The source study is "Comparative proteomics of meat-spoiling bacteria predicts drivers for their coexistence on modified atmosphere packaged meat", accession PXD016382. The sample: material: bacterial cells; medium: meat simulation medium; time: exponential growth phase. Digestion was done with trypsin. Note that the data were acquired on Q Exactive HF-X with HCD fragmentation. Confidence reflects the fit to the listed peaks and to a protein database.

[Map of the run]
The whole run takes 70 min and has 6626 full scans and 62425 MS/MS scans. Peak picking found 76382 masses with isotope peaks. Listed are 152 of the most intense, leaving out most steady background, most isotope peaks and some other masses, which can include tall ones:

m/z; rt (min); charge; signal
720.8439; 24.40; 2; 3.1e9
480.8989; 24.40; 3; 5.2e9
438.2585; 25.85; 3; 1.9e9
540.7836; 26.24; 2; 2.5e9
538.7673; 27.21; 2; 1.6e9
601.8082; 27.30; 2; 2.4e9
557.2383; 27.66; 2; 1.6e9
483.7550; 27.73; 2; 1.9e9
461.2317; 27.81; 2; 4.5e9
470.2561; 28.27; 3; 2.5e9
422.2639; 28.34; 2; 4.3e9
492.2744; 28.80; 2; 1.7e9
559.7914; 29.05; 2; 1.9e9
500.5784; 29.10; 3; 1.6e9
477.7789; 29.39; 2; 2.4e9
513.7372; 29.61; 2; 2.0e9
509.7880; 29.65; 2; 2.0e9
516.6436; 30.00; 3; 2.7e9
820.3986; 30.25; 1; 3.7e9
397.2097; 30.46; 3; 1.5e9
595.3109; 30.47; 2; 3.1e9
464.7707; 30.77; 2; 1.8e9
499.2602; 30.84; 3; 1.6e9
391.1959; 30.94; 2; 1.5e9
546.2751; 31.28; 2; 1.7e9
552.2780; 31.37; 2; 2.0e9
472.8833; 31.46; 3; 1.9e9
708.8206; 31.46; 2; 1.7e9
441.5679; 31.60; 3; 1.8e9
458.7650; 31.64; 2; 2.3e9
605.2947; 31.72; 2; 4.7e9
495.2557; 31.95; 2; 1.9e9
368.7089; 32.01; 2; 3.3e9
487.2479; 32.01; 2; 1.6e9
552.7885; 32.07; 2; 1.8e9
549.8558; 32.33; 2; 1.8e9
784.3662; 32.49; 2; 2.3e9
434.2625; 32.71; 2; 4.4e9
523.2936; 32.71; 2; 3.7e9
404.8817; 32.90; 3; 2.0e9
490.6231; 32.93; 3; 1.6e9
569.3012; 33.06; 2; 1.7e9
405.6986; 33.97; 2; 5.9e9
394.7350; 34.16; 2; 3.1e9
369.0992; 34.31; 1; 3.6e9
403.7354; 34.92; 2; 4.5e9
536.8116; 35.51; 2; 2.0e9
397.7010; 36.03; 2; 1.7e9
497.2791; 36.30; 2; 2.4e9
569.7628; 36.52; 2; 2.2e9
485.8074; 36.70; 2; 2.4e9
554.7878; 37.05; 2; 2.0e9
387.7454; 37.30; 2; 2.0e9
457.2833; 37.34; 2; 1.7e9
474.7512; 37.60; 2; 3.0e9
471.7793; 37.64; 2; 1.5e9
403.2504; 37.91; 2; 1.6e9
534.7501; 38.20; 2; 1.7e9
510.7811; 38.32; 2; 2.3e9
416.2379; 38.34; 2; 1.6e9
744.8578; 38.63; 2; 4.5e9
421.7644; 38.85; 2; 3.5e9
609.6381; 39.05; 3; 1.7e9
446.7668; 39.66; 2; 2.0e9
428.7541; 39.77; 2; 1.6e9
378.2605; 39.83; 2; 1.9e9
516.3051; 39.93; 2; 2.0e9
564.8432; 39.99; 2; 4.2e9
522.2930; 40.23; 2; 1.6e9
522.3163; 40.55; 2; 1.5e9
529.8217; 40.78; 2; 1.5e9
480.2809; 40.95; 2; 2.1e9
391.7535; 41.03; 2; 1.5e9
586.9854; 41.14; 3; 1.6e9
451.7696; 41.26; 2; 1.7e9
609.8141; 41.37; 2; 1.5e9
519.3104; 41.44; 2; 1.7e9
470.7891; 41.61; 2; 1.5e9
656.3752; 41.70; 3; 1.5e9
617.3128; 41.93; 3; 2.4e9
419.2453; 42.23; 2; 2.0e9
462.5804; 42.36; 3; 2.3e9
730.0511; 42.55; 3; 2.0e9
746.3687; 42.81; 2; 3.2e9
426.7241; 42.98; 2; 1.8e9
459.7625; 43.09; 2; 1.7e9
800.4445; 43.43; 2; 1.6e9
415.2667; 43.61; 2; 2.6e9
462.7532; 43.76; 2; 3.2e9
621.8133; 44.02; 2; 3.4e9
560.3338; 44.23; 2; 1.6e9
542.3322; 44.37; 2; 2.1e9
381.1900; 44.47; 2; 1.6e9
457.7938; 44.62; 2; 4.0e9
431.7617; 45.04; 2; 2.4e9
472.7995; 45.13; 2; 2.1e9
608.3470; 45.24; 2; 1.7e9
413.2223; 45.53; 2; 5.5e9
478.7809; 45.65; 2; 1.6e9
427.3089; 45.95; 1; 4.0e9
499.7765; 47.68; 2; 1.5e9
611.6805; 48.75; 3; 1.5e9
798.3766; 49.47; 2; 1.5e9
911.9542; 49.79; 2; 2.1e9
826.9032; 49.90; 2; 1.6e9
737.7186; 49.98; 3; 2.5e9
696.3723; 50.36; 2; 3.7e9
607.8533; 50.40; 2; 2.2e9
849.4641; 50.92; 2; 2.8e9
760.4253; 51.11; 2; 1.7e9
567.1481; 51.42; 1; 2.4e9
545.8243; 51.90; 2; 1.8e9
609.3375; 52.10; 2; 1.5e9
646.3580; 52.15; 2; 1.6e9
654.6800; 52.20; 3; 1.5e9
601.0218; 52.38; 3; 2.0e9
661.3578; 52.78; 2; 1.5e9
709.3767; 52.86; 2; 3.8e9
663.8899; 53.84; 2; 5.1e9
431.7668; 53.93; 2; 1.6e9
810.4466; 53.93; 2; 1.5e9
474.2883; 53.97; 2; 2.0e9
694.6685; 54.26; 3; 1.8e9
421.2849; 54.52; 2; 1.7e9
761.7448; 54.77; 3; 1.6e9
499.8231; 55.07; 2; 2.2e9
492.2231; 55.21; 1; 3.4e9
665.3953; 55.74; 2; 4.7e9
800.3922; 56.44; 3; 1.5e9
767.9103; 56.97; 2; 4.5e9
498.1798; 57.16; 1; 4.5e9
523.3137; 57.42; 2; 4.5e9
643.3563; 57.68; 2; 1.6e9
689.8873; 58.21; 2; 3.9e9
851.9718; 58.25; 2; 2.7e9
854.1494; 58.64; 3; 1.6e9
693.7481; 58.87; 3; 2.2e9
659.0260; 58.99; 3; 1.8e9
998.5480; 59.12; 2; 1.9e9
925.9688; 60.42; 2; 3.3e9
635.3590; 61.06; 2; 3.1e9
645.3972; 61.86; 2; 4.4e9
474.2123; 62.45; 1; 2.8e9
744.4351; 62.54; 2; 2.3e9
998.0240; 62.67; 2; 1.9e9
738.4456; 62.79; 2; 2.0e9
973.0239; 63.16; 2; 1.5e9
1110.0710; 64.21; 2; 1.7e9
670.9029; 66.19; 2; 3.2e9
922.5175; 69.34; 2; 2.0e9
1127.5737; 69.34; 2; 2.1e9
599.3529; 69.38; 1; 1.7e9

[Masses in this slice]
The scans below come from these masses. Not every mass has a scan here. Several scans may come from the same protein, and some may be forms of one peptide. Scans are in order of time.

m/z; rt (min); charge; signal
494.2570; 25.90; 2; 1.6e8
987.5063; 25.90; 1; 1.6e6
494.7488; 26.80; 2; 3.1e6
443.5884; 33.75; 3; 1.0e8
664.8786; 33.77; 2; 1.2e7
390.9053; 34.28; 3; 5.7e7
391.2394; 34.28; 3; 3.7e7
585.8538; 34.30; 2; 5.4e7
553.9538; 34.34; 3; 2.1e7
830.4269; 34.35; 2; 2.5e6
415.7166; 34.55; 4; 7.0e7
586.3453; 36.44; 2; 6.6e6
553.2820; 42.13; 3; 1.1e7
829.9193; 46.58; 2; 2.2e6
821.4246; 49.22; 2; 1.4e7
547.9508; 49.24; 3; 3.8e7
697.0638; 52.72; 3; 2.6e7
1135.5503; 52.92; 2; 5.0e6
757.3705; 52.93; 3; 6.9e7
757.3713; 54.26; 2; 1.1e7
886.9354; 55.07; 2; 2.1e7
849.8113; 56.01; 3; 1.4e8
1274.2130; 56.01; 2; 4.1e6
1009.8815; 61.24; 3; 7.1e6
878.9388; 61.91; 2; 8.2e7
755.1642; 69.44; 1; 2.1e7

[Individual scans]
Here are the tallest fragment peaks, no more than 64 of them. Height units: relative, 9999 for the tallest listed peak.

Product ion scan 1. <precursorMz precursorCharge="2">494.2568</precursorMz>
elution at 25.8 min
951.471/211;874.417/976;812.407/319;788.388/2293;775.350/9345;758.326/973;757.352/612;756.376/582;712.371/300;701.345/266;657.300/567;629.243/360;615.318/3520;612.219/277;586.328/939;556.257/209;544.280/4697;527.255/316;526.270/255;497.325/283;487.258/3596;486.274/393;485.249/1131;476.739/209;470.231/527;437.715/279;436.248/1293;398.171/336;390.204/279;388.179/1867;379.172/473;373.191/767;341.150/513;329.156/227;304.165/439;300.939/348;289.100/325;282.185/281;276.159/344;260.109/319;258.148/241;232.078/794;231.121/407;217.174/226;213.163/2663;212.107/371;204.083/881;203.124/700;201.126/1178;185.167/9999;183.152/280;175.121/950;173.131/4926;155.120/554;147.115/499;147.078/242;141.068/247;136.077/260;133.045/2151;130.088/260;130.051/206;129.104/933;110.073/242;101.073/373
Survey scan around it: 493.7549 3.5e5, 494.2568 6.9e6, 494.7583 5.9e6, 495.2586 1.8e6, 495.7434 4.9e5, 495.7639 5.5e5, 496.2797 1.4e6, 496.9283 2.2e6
Assignments: y1-H2O (129.10), y1-NH3 (130.09), immonium C(cam) (133.05), y1 (147.12), a2 (185.17), internal-C[+57.0215]A-CO (204.08), internal-PN (212.11), b2 (213.16), internal-C[+57.0215]A (232.08), y2-H2O (258.15), internal-VC[+57.0215] (260.11), y2 (276.16), internal-C[+57.0215]AG (289.10), internal-PNE (341.15), b3 (373.19), y7-H2O 2+ (379.17), y7 2+ (388.18), y3 (390.20), internal-GPNE (398.17), y8 2+ (437.72), y4-NH3 (470.23), prec-H2O 2+ (485.25), y4 (487.26), y5-H2O (526.27), y5-NH3 (527.26), y5 (544.28), y6 (615.32), y7-NH3 (758.33), y7 (775.35), y8 (874.42)
Match: LVC[+57.0215]AGPNEK
Confidence in the match: very strong, 99%
From: Glutathione reductase (gorA, A0AAW9JQB9)

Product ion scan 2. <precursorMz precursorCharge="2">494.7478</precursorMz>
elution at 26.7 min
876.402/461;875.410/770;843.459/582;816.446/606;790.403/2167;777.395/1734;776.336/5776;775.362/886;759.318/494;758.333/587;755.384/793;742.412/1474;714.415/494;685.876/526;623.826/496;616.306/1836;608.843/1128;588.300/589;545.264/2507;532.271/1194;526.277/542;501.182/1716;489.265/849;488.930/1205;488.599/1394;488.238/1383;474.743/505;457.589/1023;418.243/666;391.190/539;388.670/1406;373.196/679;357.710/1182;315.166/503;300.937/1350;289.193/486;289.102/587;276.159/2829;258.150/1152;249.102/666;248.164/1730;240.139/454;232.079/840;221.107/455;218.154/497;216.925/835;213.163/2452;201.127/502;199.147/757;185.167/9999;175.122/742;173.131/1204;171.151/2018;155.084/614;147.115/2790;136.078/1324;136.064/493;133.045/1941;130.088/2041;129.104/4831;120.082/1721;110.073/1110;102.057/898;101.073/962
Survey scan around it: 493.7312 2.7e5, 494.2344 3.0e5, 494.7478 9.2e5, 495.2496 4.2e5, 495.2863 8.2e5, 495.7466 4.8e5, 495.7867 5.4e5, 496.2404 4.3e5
Compared with scan 1, this peptide measures about 0.98 Da heavier. The peaks in common include that scan's b2, b3, y1 and y2. Shifted by that mass: that scan's y3 to 391.19, y4 to 488.24, y5 to 545.26, y6 to 616.31, y7 to 776.34.
Assignments: immonium E (102.06), y1-H2O (129.10), y1-NH3 (130.09), immonium C(cam) (133.05), y1 (147.12), internal-GP (155.08), a2 (185.17), b2 (213.16), internal-C[+57.0215]A (232.08), y2-H2O (258.15), y2 (276.16), internal-C[+57.0215]AG (289.10), b3 (373.20), y7 2+ (388.67), y3 (391.19), y4 (488.24), y5 (545.26), y6 (616.31), y7-H2O (758.33), y7-NH3 (759.32), y7 (776.34), y8 (875.41)
Match: LVC[+57.0215]AGPN[+0.9840]EK
Confidence in the match: very strong, 99%
From: Glutathione reductase (gorA, A0AAW9JQB9)

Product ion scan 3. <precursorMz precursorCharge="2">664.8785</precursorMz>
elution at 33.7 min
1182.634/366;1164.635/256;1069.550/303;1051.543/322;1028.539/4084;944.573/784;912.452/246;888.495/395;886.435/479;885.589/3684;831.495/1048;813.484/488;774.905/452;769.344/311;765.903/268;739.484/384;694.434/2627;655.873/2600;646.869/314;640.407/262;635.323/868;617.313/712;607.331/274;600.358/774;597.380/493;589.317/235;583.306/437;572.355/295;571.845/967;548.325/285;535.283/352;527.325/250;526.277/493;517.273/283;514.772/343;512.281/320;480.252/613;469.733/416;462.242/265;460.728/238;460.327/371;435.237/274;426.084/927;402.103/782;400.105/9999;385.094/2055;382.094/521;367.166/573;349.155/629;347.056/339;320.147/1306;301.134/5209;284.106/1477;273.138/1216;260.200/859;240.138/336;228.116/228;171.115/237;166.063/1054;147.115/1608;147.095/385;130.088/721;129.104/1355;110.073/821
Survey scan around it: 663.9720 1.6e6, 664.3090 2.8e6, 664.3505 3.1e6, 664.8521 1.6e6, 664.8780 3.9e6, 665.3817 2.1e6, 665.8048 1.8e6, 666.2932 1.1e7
Assignments: immonium H (110.07), y1-H2O (129.10), y1-NH3 (130.09), y1 (147.12), y2 (260.20), b4-H2O (367.17), internal-PHSL (435.24), b9-H2O 2+ (469.73), b5-H2O (480.25), b10-H2O 2+ (526.28), b10 2+ (535.28), internal-PHSLI (548.33), y10 2+ (571.85), y5 (597.38), y11 2+ (600.36), a6 (607.33), b6-H2O (617.31), b6 (635.32), prec-H2O 2+ (655.87), y6 (694.43), y7-H2O (813.48), y7 (831.50), y8 (944.57), b10-H2O (1051.54), b10 (1069.55), b11-H2O (1164.64), b11 (1182.63)
Match: EGPTLHPHSLIK
Confidence in the match: very strong, 99%
From: Glutathione reductase (gorA, A0AAW9JQB9)

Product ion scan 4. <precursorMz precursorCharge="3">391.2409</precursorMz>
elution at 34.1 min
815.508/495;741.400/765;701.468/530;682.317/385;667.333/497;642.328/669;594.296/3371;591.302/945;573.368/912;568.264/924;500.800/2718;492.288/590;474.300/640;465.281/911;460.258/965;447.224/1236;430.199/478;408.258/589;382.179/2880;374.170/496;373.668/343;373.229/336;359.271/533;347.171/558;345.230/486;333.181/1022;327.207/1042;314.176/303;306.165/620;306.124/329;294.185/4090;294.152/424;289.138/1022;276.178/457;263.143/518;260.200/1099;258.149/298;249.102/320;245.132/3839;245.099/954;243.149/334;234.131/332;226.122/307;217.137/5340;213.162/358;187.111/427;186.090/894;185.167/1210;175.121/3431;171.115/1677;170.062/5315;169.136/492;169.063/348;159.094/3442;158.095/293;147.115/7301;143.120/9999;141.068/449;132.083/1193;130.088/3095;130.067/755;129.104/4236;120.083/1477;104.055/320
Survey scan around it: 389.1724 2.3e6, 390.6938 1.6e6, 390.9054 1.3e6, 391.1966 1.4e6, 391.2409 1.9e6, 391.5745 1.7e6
Assignments: y1-H2O (129.10), y1-NH3 (130.09), a2 (143.12), y1 (147.12), b2 (171.12), y2 (260.20), internal-VDV (314.18), y3 (359.27), y7 2+ (408.26), y8 2+ (465.28), y4 (474.30), y9-NH3 2+ (492.29), y9 2+ (500.80), y5 (573.37), y6 (701.47), y7 (815.51)
Match: GLANNKVDVIK at M+1
Confidence in the match: very strong, 99%
From: Glutathione reductase (gorA, A0AAW9JQB9)

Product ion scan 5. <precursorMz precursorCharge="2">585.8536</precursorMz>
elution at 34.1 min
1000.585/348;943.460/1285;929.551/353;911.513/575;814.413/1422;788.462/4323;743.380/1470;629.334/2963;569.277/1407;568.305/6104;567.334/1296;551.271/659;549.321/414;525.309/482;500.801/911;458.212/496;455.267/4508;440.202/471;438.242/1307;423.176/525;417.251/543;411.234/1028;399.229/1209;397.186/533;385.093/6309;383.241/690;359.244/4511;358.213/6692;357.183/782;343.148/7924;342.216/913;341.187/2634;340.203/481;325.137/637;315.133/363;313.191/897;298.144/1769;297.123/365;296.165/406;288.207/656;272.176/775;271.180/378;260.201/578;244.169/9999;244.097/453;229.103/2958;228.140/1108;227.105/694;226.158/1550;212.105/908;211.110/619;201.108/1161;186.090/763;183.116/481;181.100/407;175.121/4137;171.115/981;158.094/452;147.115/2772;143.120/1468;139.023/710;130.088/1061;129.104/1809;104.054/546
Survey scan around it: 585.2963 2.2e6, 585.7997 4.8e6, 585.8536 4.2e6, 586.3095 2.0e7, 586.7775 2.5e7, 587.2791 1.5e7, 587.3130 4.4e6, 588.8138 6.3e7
Assignments: y1-H2O (129.10), y1-NH3 (130.09), a2 (143.12), y1 (147.12), b2 (171.12), y2 (260.20), b7-H2O 2+ (340.20), y9 2+ (500.80), b9 (911.51), y8 (929.55), y9 (1000.59)
Match: GLANNKVDVIK
Confidence in the match: strong, 90%
From: Glutathione reductase (gorA, A0AAW9JQB9)
Probably mixed in: LNEANPDELR (2+, m/z 585.80): y1 (175.12), b2 (228.14), y2 (288.21), b3 (357.18), y3 (417.25), y5 (629.33), y6 (743.38), y7 (814.41), y8 (943.46)

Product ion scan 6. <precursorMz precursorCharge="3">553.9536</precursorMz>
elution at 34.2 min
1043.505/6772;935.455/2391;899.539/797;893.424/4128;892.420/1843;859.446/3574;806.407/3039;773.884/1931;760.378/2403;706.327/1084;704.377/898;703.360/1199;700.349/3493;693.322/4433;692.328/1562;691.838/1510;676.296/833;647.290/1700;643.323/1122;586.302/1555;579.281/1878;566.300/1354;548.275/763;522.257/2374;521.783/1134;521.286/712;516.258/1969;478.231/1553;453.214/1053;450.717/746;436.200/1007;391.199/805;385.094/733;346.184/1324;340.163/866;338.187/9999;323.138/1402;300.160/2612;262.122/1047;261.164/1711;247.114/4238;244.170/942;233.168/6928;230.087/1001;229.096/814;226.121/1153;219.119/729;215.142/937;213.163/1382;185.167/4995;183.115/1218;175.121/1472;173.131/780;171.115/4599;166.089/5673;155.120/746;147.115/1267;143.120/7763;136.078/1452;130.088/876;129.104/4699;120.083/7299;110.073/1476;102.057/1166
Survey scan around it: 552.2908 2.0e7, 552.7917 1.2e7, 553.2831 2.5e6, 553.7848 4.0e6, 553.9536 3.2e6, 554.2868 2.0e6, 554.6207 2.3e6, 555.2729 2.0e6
Assignments: immonium E (102.06), immonium H (110.07), immonium F (120.08), immonium Y (136.08), y1 (175.12), a2 (233.17), b2 (261.16), y2 (338.19), y3 (453.21), y12 3+ (516.26), y8 2+ (522.26), prec-NH3 3+ (548.28), y4 (566.30), y9 2+ (586.30), y10 2+ (643.32), y11-NH3 2+ (691.84), y11 2+ (700.35), y5 (703.36), internal-PNEHLD (706.33), y12 2+ (773.88), y8 (1043.51)
Match: LFNNKPNEHLDYR
Confidence in the match: very strong, 99%
From: Glutathione reductase (gorA, A0AAW9JQB9)
Probably mixed in: VM[+15.9949]VIC[+57.0215]ENPK (2+, m/z 553.28): y1 (147.12), y2 (244.17), b2 (247.11), b3 (346.18), y5 (647.29), y6 (760.38), y7 (859.45)

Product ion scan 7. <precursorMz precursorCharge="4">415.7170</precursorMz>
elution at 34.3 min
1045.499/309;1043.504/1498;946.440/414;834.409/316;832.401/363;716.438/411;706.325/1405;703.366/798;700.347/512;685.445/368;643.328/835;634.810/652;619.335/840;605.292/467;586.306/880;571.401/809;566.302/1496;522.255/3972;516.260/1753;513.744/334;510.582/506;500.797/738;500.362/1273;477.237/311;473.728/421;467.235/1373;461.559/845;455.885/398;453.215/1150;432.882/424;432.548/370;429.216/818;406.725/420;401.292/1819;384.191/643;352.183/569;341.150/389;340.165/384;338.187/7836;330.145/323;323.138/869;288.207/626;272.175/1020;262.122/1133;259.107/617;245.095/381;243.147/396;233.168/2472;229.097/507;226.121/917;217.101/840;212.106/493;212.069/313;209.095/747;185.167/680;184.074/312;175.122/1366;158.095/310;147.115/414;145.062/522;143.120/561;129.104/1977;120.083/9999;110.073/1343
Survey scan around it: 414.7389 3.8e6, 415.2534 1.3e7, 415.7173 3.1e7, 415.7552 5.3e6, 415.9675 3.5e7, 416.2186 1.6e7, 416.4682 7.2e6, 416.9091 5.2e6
Same neutral mass as scan 6, in a different charge state and at about the same time. Shared peaks include that scan's y4, y5, y8, y8 2+, y9 2+, y10 2+, y11 2+ and y12 3+.
Assignments: immonium H (110.07), immonium F (120.08), y1-NH3 (158.10), y1 (175.12), internal-PN (212.11), internal-NN (229.10), a2 (233.17), internal-NK (243.15), internal-FN (262.12), internal-PNE-H2O (323.14), y2 (338.19), internal-PNE (341.15), y5 2+ (352.18), y10 3+ (429.22), y3 (453.22), y11 3+ (467.24), y7 2+ (473.73), y8-NH3 2+ (513.74), y12 3+ (516.26), y8 2+ (522.26), y4 (566.30), y9 2+ (586.31), y10-NH3 2+ (634.81), y10 2+ (643.33), y11 2+ (700.35), y5 (703.37), internal-PNEHLD (706.33), y6 (832.40), y7 (946.44), y8 (1043.50)
Match: LFNNKPNEHLDYR
Confidence in the match: very strong, 99%
From: Glutathione reductase (gorA, A0AAW9JQB9)
Probably mixed in: SGNAVILR (2+, m/z 415.25): b2 (145.06), b3 (259.11), y2 (288.21), b4 (330.15), y3 (401.29), y4 (500.36), y5 (571.40), y6 (685.45)

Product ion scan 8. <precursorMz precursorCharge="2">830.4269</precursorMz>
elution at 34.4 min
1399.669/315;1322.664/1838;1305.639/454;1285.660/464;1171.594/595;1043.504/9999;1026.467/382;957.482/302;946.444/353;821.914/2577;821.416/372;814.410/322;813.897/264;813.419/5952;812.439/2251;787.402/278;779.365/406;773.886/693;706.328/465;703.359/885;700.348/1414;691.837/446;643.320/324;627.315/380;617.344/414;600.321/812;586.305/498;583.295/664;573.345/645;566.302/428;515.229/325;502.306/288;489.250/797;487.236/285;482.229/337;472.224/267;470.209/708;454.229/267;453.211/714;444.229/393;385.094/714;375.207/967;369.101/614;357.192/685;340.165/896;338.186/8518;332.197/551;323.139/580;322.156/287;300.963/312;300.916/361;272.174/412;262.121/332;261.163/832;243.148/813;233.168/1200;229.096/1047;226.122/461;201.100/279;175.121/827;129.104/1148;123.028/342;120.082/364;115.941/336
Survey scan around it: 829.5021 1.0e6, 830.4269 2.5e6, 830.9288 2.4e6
Same neutral mass as scan 6, in a different charge state and at about the same time. The peaks in common include scan 6's y3, y4, y5, y8, y9 2+, y10 2+, y11 2+ and y12 2+.
Assignments: immonium F (120.08), y1 (175.12), internal-NN-CO (201.10), internal-NN (229.10), a2 (233.17), b2-H2O (243.15), b2 (261.16), internal-FN (262.12), y2 (338.19), b3-H2O (357.19), b3 (375.21), y3 (453.21), b4-NH3 (472.22), b4 (489.25), y4 (566.30), y9 2+ (586.31), b5-NH3 (600.32), b5 (617.34), y10 2+ (643.32), y11-NH3 2+ (691.84), y11 2+ (700.35), y5 (703.36), internal-PNEHLD (706.33), y12 2+ (773.89), prec-H2O 2+ (821.42), prec-NH3 2+ (821.91), y7 (946.44), b8 (957.48), y8-NH3 (1026.47), y8 (1043.50), y9 (1171.59), y10 (1285.66), b11-NH3 (1305.64), b11 (1322.66), y11 (1399.67)
Match: LFNNKPNEHLDYR
Confidence in the match: very strong, 99%
From: Glutathione reductase (gorA, A0AAW9JQB9)

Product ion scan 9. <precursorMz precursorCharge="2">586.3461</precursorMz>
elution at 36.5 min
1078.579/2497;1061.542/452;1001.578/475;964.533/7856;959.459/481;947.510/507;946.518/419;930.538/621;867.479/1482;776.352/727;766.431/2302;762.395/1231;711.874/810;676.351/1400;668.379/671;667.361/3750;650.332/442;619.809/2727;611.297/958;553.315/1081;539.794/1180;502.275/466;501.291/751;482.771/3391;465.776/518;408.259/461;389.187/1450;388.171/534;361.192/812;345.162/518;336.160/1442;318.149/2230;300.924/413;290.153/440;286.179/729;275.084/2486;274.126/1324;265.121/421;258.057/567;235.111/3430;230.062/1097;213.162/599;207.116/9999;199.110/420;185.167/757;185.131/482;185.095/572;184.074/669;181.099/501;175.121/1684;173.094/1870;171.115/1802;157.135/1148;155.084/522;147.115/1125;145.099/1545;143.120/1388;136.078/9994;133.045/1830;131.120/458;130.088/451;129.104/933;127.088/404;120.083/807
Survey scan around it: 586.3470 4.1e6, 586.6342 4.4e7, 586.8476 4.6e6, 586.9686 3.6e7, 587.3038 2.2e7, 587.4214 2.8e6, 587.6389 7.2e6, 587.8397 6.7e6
Assignments: y1-H2O (129.10), y1-NH3 (130.09), a2 (143.12), y1 (147.12), b2 (171.12), y7 2+ (408.26), y8 2+ (465.78), y9 2+ (501.29), y8 (930.54), y9 (1001.58)
Match: GLAN[+0.9840]NKVDVIK
Confidence in the match: weak, 50%
Other possibilities: GLANN[+0.9840]KVDVIK - very weak, 5%
The site of the modification is ambiguous.
From: Glutathione reductase (gorA, A0AAW9JQB9), if the peptide is right

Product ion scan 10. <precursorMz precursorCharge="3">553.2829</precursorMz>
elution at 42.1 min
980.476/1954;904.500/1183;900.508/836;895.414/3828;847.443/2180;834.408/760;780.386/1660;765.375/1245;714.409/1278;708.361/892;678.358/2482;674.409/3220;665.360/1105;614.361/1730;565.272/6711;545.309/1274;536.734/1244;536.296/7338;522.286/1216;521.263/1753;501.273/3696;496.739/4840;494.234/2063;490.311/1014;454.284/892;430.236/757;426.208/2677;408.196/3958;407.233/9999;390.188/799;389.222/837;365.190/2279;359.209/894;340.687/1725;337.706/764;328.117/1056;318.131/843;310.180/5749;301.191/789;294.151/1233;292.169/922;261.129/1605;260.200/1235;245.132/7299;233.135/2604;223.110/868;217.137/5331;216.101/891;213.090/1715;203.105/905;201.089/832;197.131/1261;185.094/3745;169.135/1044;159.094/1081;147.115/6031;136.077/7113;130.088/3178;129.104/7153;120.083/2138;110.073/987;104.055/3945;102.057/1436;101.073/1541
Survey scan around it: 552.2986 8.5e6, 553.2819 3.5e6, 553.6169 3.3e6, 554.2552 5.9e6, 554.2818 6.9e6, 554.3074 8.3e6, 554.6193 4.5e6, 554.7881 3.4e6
Assignments: immonium Q (101.07), immonium E (102.06), immonium M (104.06), y1-H2O (129.10), y1-NH3 (130.09), immonium Y (136.08), y1 (147.12), immonium W (159.09), y2 (294.15), y3-CH4SO (301.19), y3 (365.19), y4-CH4SO (430.24), y4 (494.23), y5-CH4SO (501.27), y5 (565.27), y6-CH4SO (614.36), y6 (678.36), b5 (708.36), b7-H2O (834.41), b8 (980.48)
Match: KVMWYGSQIAEAM[+15.9949]K
Confidence in the match: very strong, 99%
From: Glutathione reductase (gorA, A0AAW9JQB9)
Probably mixed in: DPDDEEFLK (2+, m/z 554.25): b2 (213.09), y2 (260.20), b3 (328.12), y5 (665.36), y6 (780.39), y7 (895.41)

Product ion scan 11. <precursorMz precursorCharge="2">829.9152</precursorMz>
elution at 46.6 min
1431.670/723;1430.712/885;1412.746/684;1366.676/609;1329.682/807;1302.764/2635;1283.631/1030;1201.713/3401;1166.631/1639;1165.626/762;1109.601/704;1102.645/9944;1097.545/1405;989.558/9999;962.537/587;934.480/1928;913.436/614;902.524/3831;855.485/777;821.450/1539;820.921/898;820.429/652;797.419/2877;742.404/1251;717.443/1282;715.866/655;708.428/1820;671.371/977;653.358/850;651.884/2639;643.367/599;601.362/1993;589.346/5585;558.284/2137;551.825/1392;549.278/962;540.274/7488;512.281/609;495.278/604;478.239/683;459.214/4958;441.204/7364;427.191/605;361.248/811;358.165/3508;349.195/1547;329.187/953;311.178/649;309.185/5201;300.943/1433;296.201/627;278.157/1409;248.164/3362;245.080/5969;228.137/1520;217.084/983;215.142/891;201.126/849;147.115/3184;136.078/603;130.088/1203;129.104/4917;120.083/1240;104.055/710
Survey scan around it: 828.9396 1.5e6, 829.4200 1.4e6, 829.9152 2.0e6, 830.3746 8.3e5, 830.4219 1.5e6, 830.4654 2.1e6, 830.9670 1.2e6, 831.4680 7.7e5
Assignments: immonium M (104.06), y1-H2O (129.10), y1-NH3 (130.09), immonium Y (136.08), y1 (147.12), y2 (278.16), y3 (349.20), y4 (478.24), y10-H2O 2+ (540.27), y5 (549.28), prec-CH4SO 2+ (797.42), y9 (934.48), y10 (1097.55), y11 (1283.63)
Match: KVM[+15.9949]WYGSQIAEAMK at M+1
Confidence in the match: very strong, 98%
From: Glutathione reductase (gorA, A0AAW9JQB9)

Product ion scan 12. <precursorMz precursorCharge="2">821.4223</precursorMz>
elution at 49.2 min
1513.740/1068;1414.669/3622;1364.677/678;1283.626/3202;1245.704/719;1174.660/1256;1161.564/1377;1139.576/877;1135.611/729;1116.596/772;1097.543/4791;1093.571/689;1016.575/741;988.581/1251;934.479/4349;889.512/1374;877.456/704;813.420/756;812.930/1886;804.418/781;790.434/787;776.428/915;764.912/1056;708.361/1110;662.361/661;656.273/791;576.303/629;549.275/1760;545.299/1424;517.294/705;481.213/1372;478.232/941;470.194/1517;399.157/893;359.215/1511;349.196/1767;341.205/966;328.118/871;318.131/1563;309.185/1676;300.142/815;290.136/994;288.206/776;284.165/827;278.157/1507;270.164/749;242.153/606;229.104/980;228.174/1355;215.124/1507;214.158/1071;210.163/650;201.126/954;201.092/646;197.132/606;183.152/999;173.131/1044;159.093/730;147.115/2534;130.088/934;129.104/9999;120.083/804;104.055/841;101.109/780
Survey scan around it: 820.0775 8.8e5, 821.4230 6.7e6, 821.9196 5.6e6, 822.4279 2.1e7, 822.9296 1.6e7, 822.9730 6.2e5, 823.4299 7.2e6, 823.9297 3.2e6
Against scan 10, the neutral mass is about 16.00 Da lighter. Recurring here: scan 10's b5 and y1. Moved by the same mass: that scan's y2 to 278.16, y3 to 349.20, y5 to 549.28, y6 to 662.36.
Assignments: a1 (101.11), immonium M (104.06), y1-H2O (129.10), y1-NH3 (130.09), y1 (147.12), immonium W (159.09), b2-H2O (210.16), internal-QI-CO (214.16), b2 (228.17), internal-QI (242.15), y2 (278.16), internal-MW-CO (290.14), internal-MW (318.13), b3-H2O (341.21), y3 (349.20), b3 (359.22), b4 (545.30), y5 (549.28), y6 (662.36), b5 (708.36), y8 (877.46), y9 (934.48), b9 (1093.57), y10 (1097.54), y11 (1283.63), b12 (1364.68), y12 (1414.67), y13 (1513.74)
Match: KVMWYGSQIAEAMK
Confidence in the match: very strong, 99%
From: Glutathione reductase (gorA, A0AAW9JQB9)

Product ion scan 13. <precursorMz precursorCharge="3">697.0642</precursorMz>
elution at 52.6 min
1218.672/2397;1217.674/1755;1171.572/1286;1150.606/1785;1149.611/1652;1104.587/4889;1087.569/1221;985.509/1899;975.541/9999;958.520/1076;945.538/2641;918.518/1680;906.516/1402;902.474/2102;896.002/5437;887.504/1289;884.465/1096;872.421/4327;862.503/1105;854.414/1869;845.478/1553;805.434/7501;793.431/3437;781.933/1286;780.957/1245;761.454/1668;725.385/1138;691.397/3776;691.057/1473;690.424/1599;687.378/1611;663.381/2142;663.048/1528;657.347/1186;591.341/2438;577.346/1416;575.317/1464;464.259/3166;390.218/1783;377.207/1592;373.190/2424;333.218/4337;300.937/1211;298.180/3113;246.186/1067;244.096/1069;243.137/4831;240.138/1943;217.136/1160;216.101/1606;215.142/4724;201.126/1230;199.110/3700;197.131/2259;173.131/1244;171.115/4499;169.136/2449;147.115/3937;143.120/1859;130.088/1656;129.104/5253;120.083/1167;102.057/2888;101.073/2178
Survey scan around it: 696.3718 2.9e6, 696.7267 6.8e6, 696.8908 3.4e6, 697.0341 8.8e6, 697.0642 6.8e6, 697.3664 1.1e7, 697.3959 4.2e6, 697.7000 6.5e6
Assignments: immonium E (102.06), y1-H2O (129.10), y1-NH3 (130.09), y1 (147.12), a2 (171.12), b2 (199.11), b3 (298.18), y3 (377.21), y5 (591.34), y18 3+ (663.05), y18 3+ M+1 (663.38), prec-NH3 3+ (691.06), prec-NH3 3+ M+1 (691.40), y7 (761.45), y14 2+ (780.96), y15 2+ (845.48), y8 (862.50), y16 2+ (896.00), y17 2+ (945.54), y10-H2O (1087.57), y11 (1218.67)
Match: TPVTETLKLENTAVTLTEK at M+1
Confidence in the match: very strong, 99%
From: Glutathione reductase (gorA, A0AAW9JQB9)

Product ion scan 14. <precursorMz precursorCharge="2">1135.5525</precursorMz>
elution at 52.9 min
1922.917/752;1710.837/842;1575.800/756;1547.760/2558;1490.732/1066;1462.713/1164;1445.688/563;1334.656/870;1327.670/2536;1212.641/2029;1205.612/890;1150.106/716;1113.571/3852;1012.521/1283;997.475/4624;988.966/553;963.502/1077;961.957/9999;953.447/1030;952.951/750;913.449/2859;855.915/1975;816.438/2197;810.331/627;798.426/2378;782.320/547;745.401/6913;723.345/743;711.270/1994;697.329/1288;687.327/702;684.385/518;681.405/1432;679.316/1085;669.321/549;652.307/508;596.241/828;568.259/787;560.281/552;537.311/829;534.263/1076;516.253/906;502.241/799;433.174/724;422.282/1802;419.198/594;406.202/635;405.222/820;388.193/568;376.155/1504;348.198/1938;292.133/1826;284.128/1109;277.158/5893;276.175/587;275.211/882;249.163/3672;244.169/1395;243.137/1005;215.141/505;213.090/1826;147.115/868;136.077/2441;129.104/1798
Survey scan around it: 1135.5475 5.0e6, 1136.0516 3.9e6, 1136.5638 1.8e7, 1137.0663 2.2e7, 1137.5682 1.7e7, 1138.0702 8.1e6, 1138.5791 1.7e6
Assignments: y1-H2O (129.10), immonium Y (136.08), y1 (147.12), internal-PD (213.09), a2 (249.16), y2 (275.21), internal-FK (276.18), b2 (277.16), internal-APD (284.13), b3 (348.20), internal-PDY (376.16), y3 (422.28), internal-PDYG (433.17), y4 (537.31), b5 (560.28), internal-PDYGY (596.24), y5 (684.39), internal-PDYGYD (711.27), b6 (723.35), y6 (798.43), y14 2+ (855.92), y7 (913.45), y16-H2O 2+ (952.95), y16-NH3 2+ (953.45), y16 2+ (961.96), y17-NH3 2+ (988.97), y17 2+ (997.48), y8 (1012.52), y9 (1113.57), y10 (1212.64), y11 (1327.67), y12 (1490.73), y13 (1547.76), y14 (1710.84), y16 (1922.92)
Match: LYAPDYGYDVTVDNFDFKK
Confidence in the match: very strong, 99%
From: Glutathione reductase (gorA, A0AAW9JQB9)

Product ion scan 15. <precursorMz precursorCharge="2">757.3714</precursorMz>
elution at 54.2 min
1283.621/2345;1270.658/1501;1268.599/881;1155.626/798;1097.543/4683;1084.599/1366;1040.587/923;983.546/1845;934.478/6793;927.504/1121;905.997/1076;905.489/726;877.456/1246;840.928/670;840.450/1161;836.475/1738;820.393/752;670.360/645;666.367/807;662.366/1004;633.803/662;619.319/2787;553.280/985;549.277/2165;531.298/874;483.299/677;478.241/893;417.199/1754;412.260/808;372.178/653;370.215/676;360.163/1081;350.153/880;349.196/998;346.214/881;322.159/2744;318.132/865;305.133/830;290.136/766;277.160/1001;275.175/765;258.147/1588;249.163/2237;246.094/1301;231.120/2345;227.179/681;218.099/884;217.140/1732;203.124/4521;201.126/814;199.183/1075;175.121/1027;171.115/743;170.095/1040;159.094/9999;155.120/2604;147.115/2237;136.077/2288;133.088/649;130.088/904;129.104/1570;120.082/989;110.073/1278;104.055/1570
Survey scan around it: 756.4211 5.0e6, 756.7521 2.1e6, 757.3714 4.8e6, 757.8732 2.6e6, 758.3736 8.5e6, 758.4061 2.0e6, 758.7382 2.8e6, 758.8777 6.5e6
Relative to scan 12, the neutral mass is about 128.10 Da lighter. The peaks in common include scan 12's y1, y3, y5, y6, y8, y9, y10 and y11. Shifted by that mass: scan 12's b3 to 231.12 (b2 here), b4 to 417.20 (b3 here).
Assignments: immonium M (104.06), y1-H2O (129.10), y1-NH3 (130.09), immonium Y (136.08), y1 (147.12), immonium W (159.09), a2 (203.12), b2 (231.12), internal-MW-CO (290.14), internal-MW (318.13), internal-WY-CO (322.16), y3 (349.20), internal-WY (350.15), b3 (417.20), y4 (478.24), y5 (549.28), y11-NH3 2+ (633.80), y6 (662.37), y8 (877.46), y9 (934.48), y10 (1097.54), y11 (1283.62)
Match: VMWYGSQIAEAMK
Confidence in the match: very strong, 99%
From: Glutathione reductase (gorA, A0AAW9JQB9)

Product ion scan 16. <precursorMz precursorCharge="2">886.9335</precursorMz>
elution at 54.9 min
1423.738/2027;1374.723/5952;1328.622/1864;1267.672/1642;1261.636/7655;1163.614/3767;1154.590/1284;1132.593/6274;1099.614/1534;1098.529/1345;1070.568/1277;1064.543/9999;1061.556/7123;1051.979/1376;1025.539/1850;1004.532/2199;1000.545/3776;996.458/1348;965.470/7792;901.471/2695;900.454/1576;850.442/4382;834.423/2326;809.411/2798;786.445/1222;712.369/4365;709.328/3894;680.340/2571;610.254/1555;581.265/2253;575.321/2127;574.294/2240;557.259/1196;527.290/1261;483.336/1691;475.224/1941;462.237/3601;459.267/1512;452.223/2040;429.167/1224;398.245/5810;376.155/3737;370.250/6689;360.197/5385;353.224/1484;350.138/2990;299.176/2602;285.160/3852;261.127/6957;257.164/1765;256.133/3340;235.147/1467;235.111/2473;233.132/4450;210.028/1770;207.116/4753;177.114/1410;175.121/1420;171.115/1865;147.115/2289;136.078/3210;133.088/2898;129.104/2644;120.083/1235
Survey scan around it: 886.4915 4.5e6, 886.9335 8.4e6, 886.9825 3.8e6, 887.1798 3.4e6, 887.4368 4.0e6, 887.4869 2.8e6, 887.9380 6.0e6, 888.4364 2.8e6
Assignments: immonium F (120.08), y1-H2O (129.10), immonium Y (136.08), y1 (147.12), a2 (207.12), b2 (235.11), b3 (350.14), internal-PYV (360.20), internal-DPY (376.16), y4 (452.22), internal-PYVV (459.27), internal-DPYV (475.22), internal-PYVVD (574.29), y5 (581.27), b5 (610.25), y6 (680.34), b6 (709.33), y13 2+ (712.37), y8-CH4SO (786.45), y15-H2O 2+ (834.42), y8 (850.44), y9-CH4SO (901.47), y9 (965.47), y10-CH4SO (1000.55), y10 (1064.54), y11-CH4SO (1099.61), y11 (1163.61), y13 (1423.74)
Match: SFDPYVVDGLVESM[+15.9949]AK
Confidence in the match: very strong, 99%
From: Glutathione reductase (gorA, A0AAW9JQB9)
Probably mixed in: LGAGVIEAGGLC[+57.0215]VIGTER (2+, m/z 886.48): b2 (171.12), y1 (175.12), b4 (299.18), b5 (398.25), y4 (462.24), y5 (575.32), y9 (1004.53), y10 (1061.56), y11 (1132.59), y12 (1261.64), y13 (1374.72)

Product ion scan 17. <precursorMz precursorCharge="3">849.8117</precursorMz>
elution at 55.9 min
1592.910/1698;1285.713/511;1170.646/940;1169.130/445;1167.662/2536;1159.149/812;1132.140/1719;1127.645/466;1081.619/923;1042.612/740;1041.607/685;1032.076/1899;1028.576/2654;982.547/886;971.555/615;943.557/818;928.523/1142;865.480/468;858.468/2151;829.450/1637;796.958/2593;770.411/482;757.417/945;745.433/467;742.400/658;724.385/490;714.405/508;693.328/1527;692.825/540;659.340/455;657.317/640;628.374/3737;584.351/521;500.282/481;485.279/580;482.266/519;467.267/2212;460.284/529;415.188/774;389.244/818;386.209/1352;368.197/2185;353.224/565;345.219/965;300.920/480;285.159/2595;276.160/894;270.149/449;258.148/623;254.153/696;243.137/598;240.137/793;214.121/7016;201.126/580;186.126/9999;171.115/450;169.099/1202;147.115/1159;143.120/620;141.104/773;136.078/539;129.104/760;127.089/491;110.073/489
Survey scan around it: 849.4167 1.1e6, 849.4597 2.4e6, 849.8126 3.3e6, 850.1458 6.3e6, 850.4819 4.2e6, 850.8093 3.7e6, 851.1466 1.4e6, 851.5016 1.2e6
Assignments: immonium H (110.07), y1-H2O (129.10), internal-PA-CO (141.10), internal-VA-CO (143.12), y1 (147.12), internal-PA (169.10), internal-VA (171.12), a2 (186.13), internal-TV (201.13), b2 (214.12), internal-PAA (240.14), internal-IE (243.14), y2-H2O (258.15), y2 (276.16), b3 (285.16), internal-PAAI (353.22), b4-H2O (368.20), b4 (386.21), y3 (389.24), y4 (460.28), b5-H2O (467.27), internal-PAAIE (482.27), b5 (485.28), b6 (584.35), y6 (628.37), y7 (757.42), y16 2+ (796.96), y8 (858.47), y9 (971.56), y19 2+ (982.55), y10 (1028.58), y20 2+ (1032.08), y21 2+ (1081.62), y11 (1127.65), y22 2+ (1132.14), y23-NH3 2+ (1159.15), y23 2+ (1167.66), y13 (1285.71), y16 (1592.91)
Match: NVATVVFSHPPIGTVGLTEPAAIEK
Confidence in the match: very strong, 99%
From: Glutathione reductase (gorA, A0AAW9JQB9)
Probably mixed in: VGEEIEIVGINEAPTK (2+, m/z 849.46): y3 (345.22), b4 (415.19), b6 (657.32), y6 (659.34), y8 (829.45), y9 (928.52), y10 (1041.61), y11 (1170.65)

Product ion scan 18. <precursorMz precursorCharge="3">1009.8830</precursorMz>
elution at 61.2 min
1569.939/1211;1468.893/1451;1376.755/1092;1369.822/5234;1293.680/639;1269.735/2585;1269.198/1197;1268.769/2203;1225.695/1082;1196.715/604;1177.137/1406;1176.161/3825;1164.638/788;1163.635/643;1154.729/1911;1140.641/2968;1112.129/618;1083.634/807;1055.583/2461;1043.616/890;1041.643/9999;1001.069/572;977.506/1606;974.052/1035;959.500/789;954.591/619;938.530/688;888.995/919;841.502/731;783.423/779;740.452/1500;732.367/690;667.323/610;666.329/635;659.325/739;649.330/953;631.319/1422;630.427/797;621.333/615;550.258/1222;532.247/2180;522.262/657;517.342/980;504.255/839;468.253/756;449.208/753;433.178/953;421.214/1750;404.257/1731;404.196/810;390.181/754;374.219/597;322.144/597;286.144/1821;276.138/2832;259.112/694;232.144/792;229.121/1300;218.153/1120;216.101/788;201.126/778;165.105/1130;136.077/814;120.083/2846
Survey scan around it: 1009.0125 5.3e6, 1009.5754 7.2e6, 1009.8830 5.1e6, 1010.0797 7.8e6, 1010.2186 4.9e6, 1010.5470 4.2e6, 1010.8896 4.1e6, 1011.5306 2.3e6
Assignments: immonium F (120.08), immonium Y (136.08), y2 (232.14), b2-NH3 (259.11), b2 (276.14), internal-GDI (286.14), y4 (374.22), b3 (390.18), b6-H2O (659.33), y8 (740.45), y9 (841.50), y18 2+ (889.00), y19 2+ (938.53), y10 (954.59), y20 2+ (974.05), y21 2+ (1055.58), y11 (1083.63), y22 2+ (1112.13), y23 2+ (1140.64), y24 2+ (1176.16), y12 (1196.72), y25 2+ (1225.70), y26 2+ (1269.20), y28 2+ (1376.76)
Match: FQNTSVAGIYAVGDITGHLELTPVAVAAGR
Confidence in the match: very strong, 99%
From: Glutathione reductase (gorA, A0AAW9JQB9)

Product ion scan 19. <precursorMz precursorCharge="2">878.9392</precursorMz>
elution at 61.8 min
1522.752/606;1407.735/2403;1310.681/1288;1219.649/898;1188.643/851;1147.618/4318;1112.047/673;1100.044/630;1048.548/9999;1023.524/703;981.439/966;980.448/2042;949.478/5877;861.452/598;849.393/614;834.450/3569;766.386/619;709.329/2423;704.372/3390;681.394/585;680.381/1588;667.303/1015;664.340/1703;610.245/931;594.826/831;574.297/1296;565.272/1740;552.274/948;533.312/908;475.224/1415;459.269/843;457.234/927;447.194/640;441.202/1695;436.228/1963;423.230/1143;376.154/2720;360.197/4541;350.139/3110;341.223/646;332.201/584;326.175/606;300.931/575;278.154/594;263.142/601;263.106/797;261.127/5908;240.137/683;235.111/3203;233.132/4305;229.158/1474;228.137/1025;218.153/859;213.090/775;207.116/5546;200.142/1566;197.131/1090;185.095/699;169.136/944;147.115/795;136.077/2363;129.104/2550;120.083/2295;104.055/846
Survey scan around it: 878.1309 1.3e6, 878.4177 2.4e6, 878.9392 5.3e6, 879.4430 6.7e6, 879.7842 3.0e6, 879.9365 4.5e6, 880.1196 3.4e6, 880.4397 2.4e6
Compared with scan 16, the neutral mass is about 15.99 Da lighter. The peaks in common include scan 16's b2, b3, b6 and y1. Moved by the same mass: scan 16's y4 to 436.23, y5 to 565.27, y6 to 664.34, y8 to 834.45, y9 to 949.48.
Assignments: immonium M (104.06), immonium F (120.08), y1-H2O (129.10), immonium Y (136.08), y1 (147.12), internal-DP-CO (185.10), y2-H2O (200.14), a2 (207.12), internal-DP (213.09), y2 (218.15), internal-PY-CO (233.13), b2 (235.11), internal-PY (261.13), internal-FD (263.11), internal-YV (263.14), b3 (350.14), internal-PYV (360.20), internal-DPY (376.15), y4 (436.23), b4 (447.19), internal-PYVV (459.27), internal-DPYV (475.22), y5 (565.27), internal-PYVVD (574.30), y6 (664.34), y13 2+ (704.37), b6 (709.33), y8 (834.45), y9 (949.48), b9 (980.45), y10 (1048.55), y11 (1147.62), y12 (1310.68), y13 (1407.74), y14 (1522.75)
Match: SFDPYVVDGLVESMAK
Confidence in the match: very strong, 99%
From: Glutathione reductase (gorA, A0AAW9JQB9)

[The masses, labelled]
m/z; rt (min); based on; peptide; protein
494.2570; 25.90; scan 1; LVC[+57.0215]AGPNEK; gorA
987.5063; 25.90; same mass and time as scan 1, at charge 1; LVC[+57.0215]AGPNEK; gorA
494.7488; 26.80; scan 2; LVC[+57.0215]AGPN[+0.9840]EK; gorA
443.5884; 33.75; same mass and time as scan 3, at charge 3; EGPTLHPHSLIK; gorA
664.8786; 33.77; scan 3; EGPTLHPHSLIK; gorA
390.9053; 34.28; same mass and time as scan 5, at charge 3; GLANNKVDVIK; gorA
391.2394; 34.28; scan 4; GLANNKVDVIK at M+1; gorA
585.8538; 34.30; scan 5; GLANNKVDVIK; gorA
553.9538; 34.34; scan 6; LFNNKPNEHLDYR; gorA
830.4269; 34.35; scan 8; LFNNKPNEHLDYR; gorA
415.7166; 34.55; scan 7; LFNNKPNEHLDYR; gorA
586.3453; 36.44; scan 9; GLAN[+0.9840]NKVDVIK (only a guess); gorA, if the peptide is right
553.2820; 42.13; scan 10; KVMWYGSQIAEAM[+15.9949]K; gorA
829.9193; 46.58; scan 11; KVM[+15.9949]WYGSQIAEAMK at M+1; gorA
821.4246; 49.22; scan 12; KVMWYGSQIAEAMK; gorA
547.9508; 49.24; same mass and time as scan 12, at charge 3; KVMWYGSQIAEAMK; gorA
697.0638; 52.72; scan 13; TPVTETLKLENTAVTLTEK at M+1; gorA
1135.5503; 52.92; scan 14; LYAPDYGYDVTVDNFDFKK; gorA
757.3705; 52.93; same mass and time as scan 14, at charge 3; LYAPDYGYDVTVDNFDFKK; gorA
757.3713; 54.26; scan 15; VMWYGSQIAEAMK; gorA
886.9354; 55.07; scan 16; SFDPYVVDGLVESM[+15.9949]AK; gorA
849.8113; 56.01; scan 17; NVATVVFSHPPIGTVGLTEPAAIEK; gorA
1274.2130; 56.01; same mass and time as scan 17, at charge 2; NVATVVFSHPPIGTVGLTEPAAIEK; gorA
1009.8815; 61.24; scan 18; FQNTSVAGIYAVGDITGHLELTPVAVAAGR; gorA
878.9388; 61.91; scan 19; SFDPYVVDGLVESMAK; gorA
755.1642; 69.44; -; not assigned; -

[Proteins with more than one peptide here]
- Scans 1, 2, 3, 4, 5, 6, 7, 8, 10, 11, 12, 13, 14, 15, 16, 17, 18 and 19: 11 peptides of Glutathione reductase (gorA, A0AAW9JQB9). These scans cover residues 51-83, 102-112, 205-232, 264-282, 290-319, 325-362 and 393-401 of its 450 residues. Scan 9 may belong here too.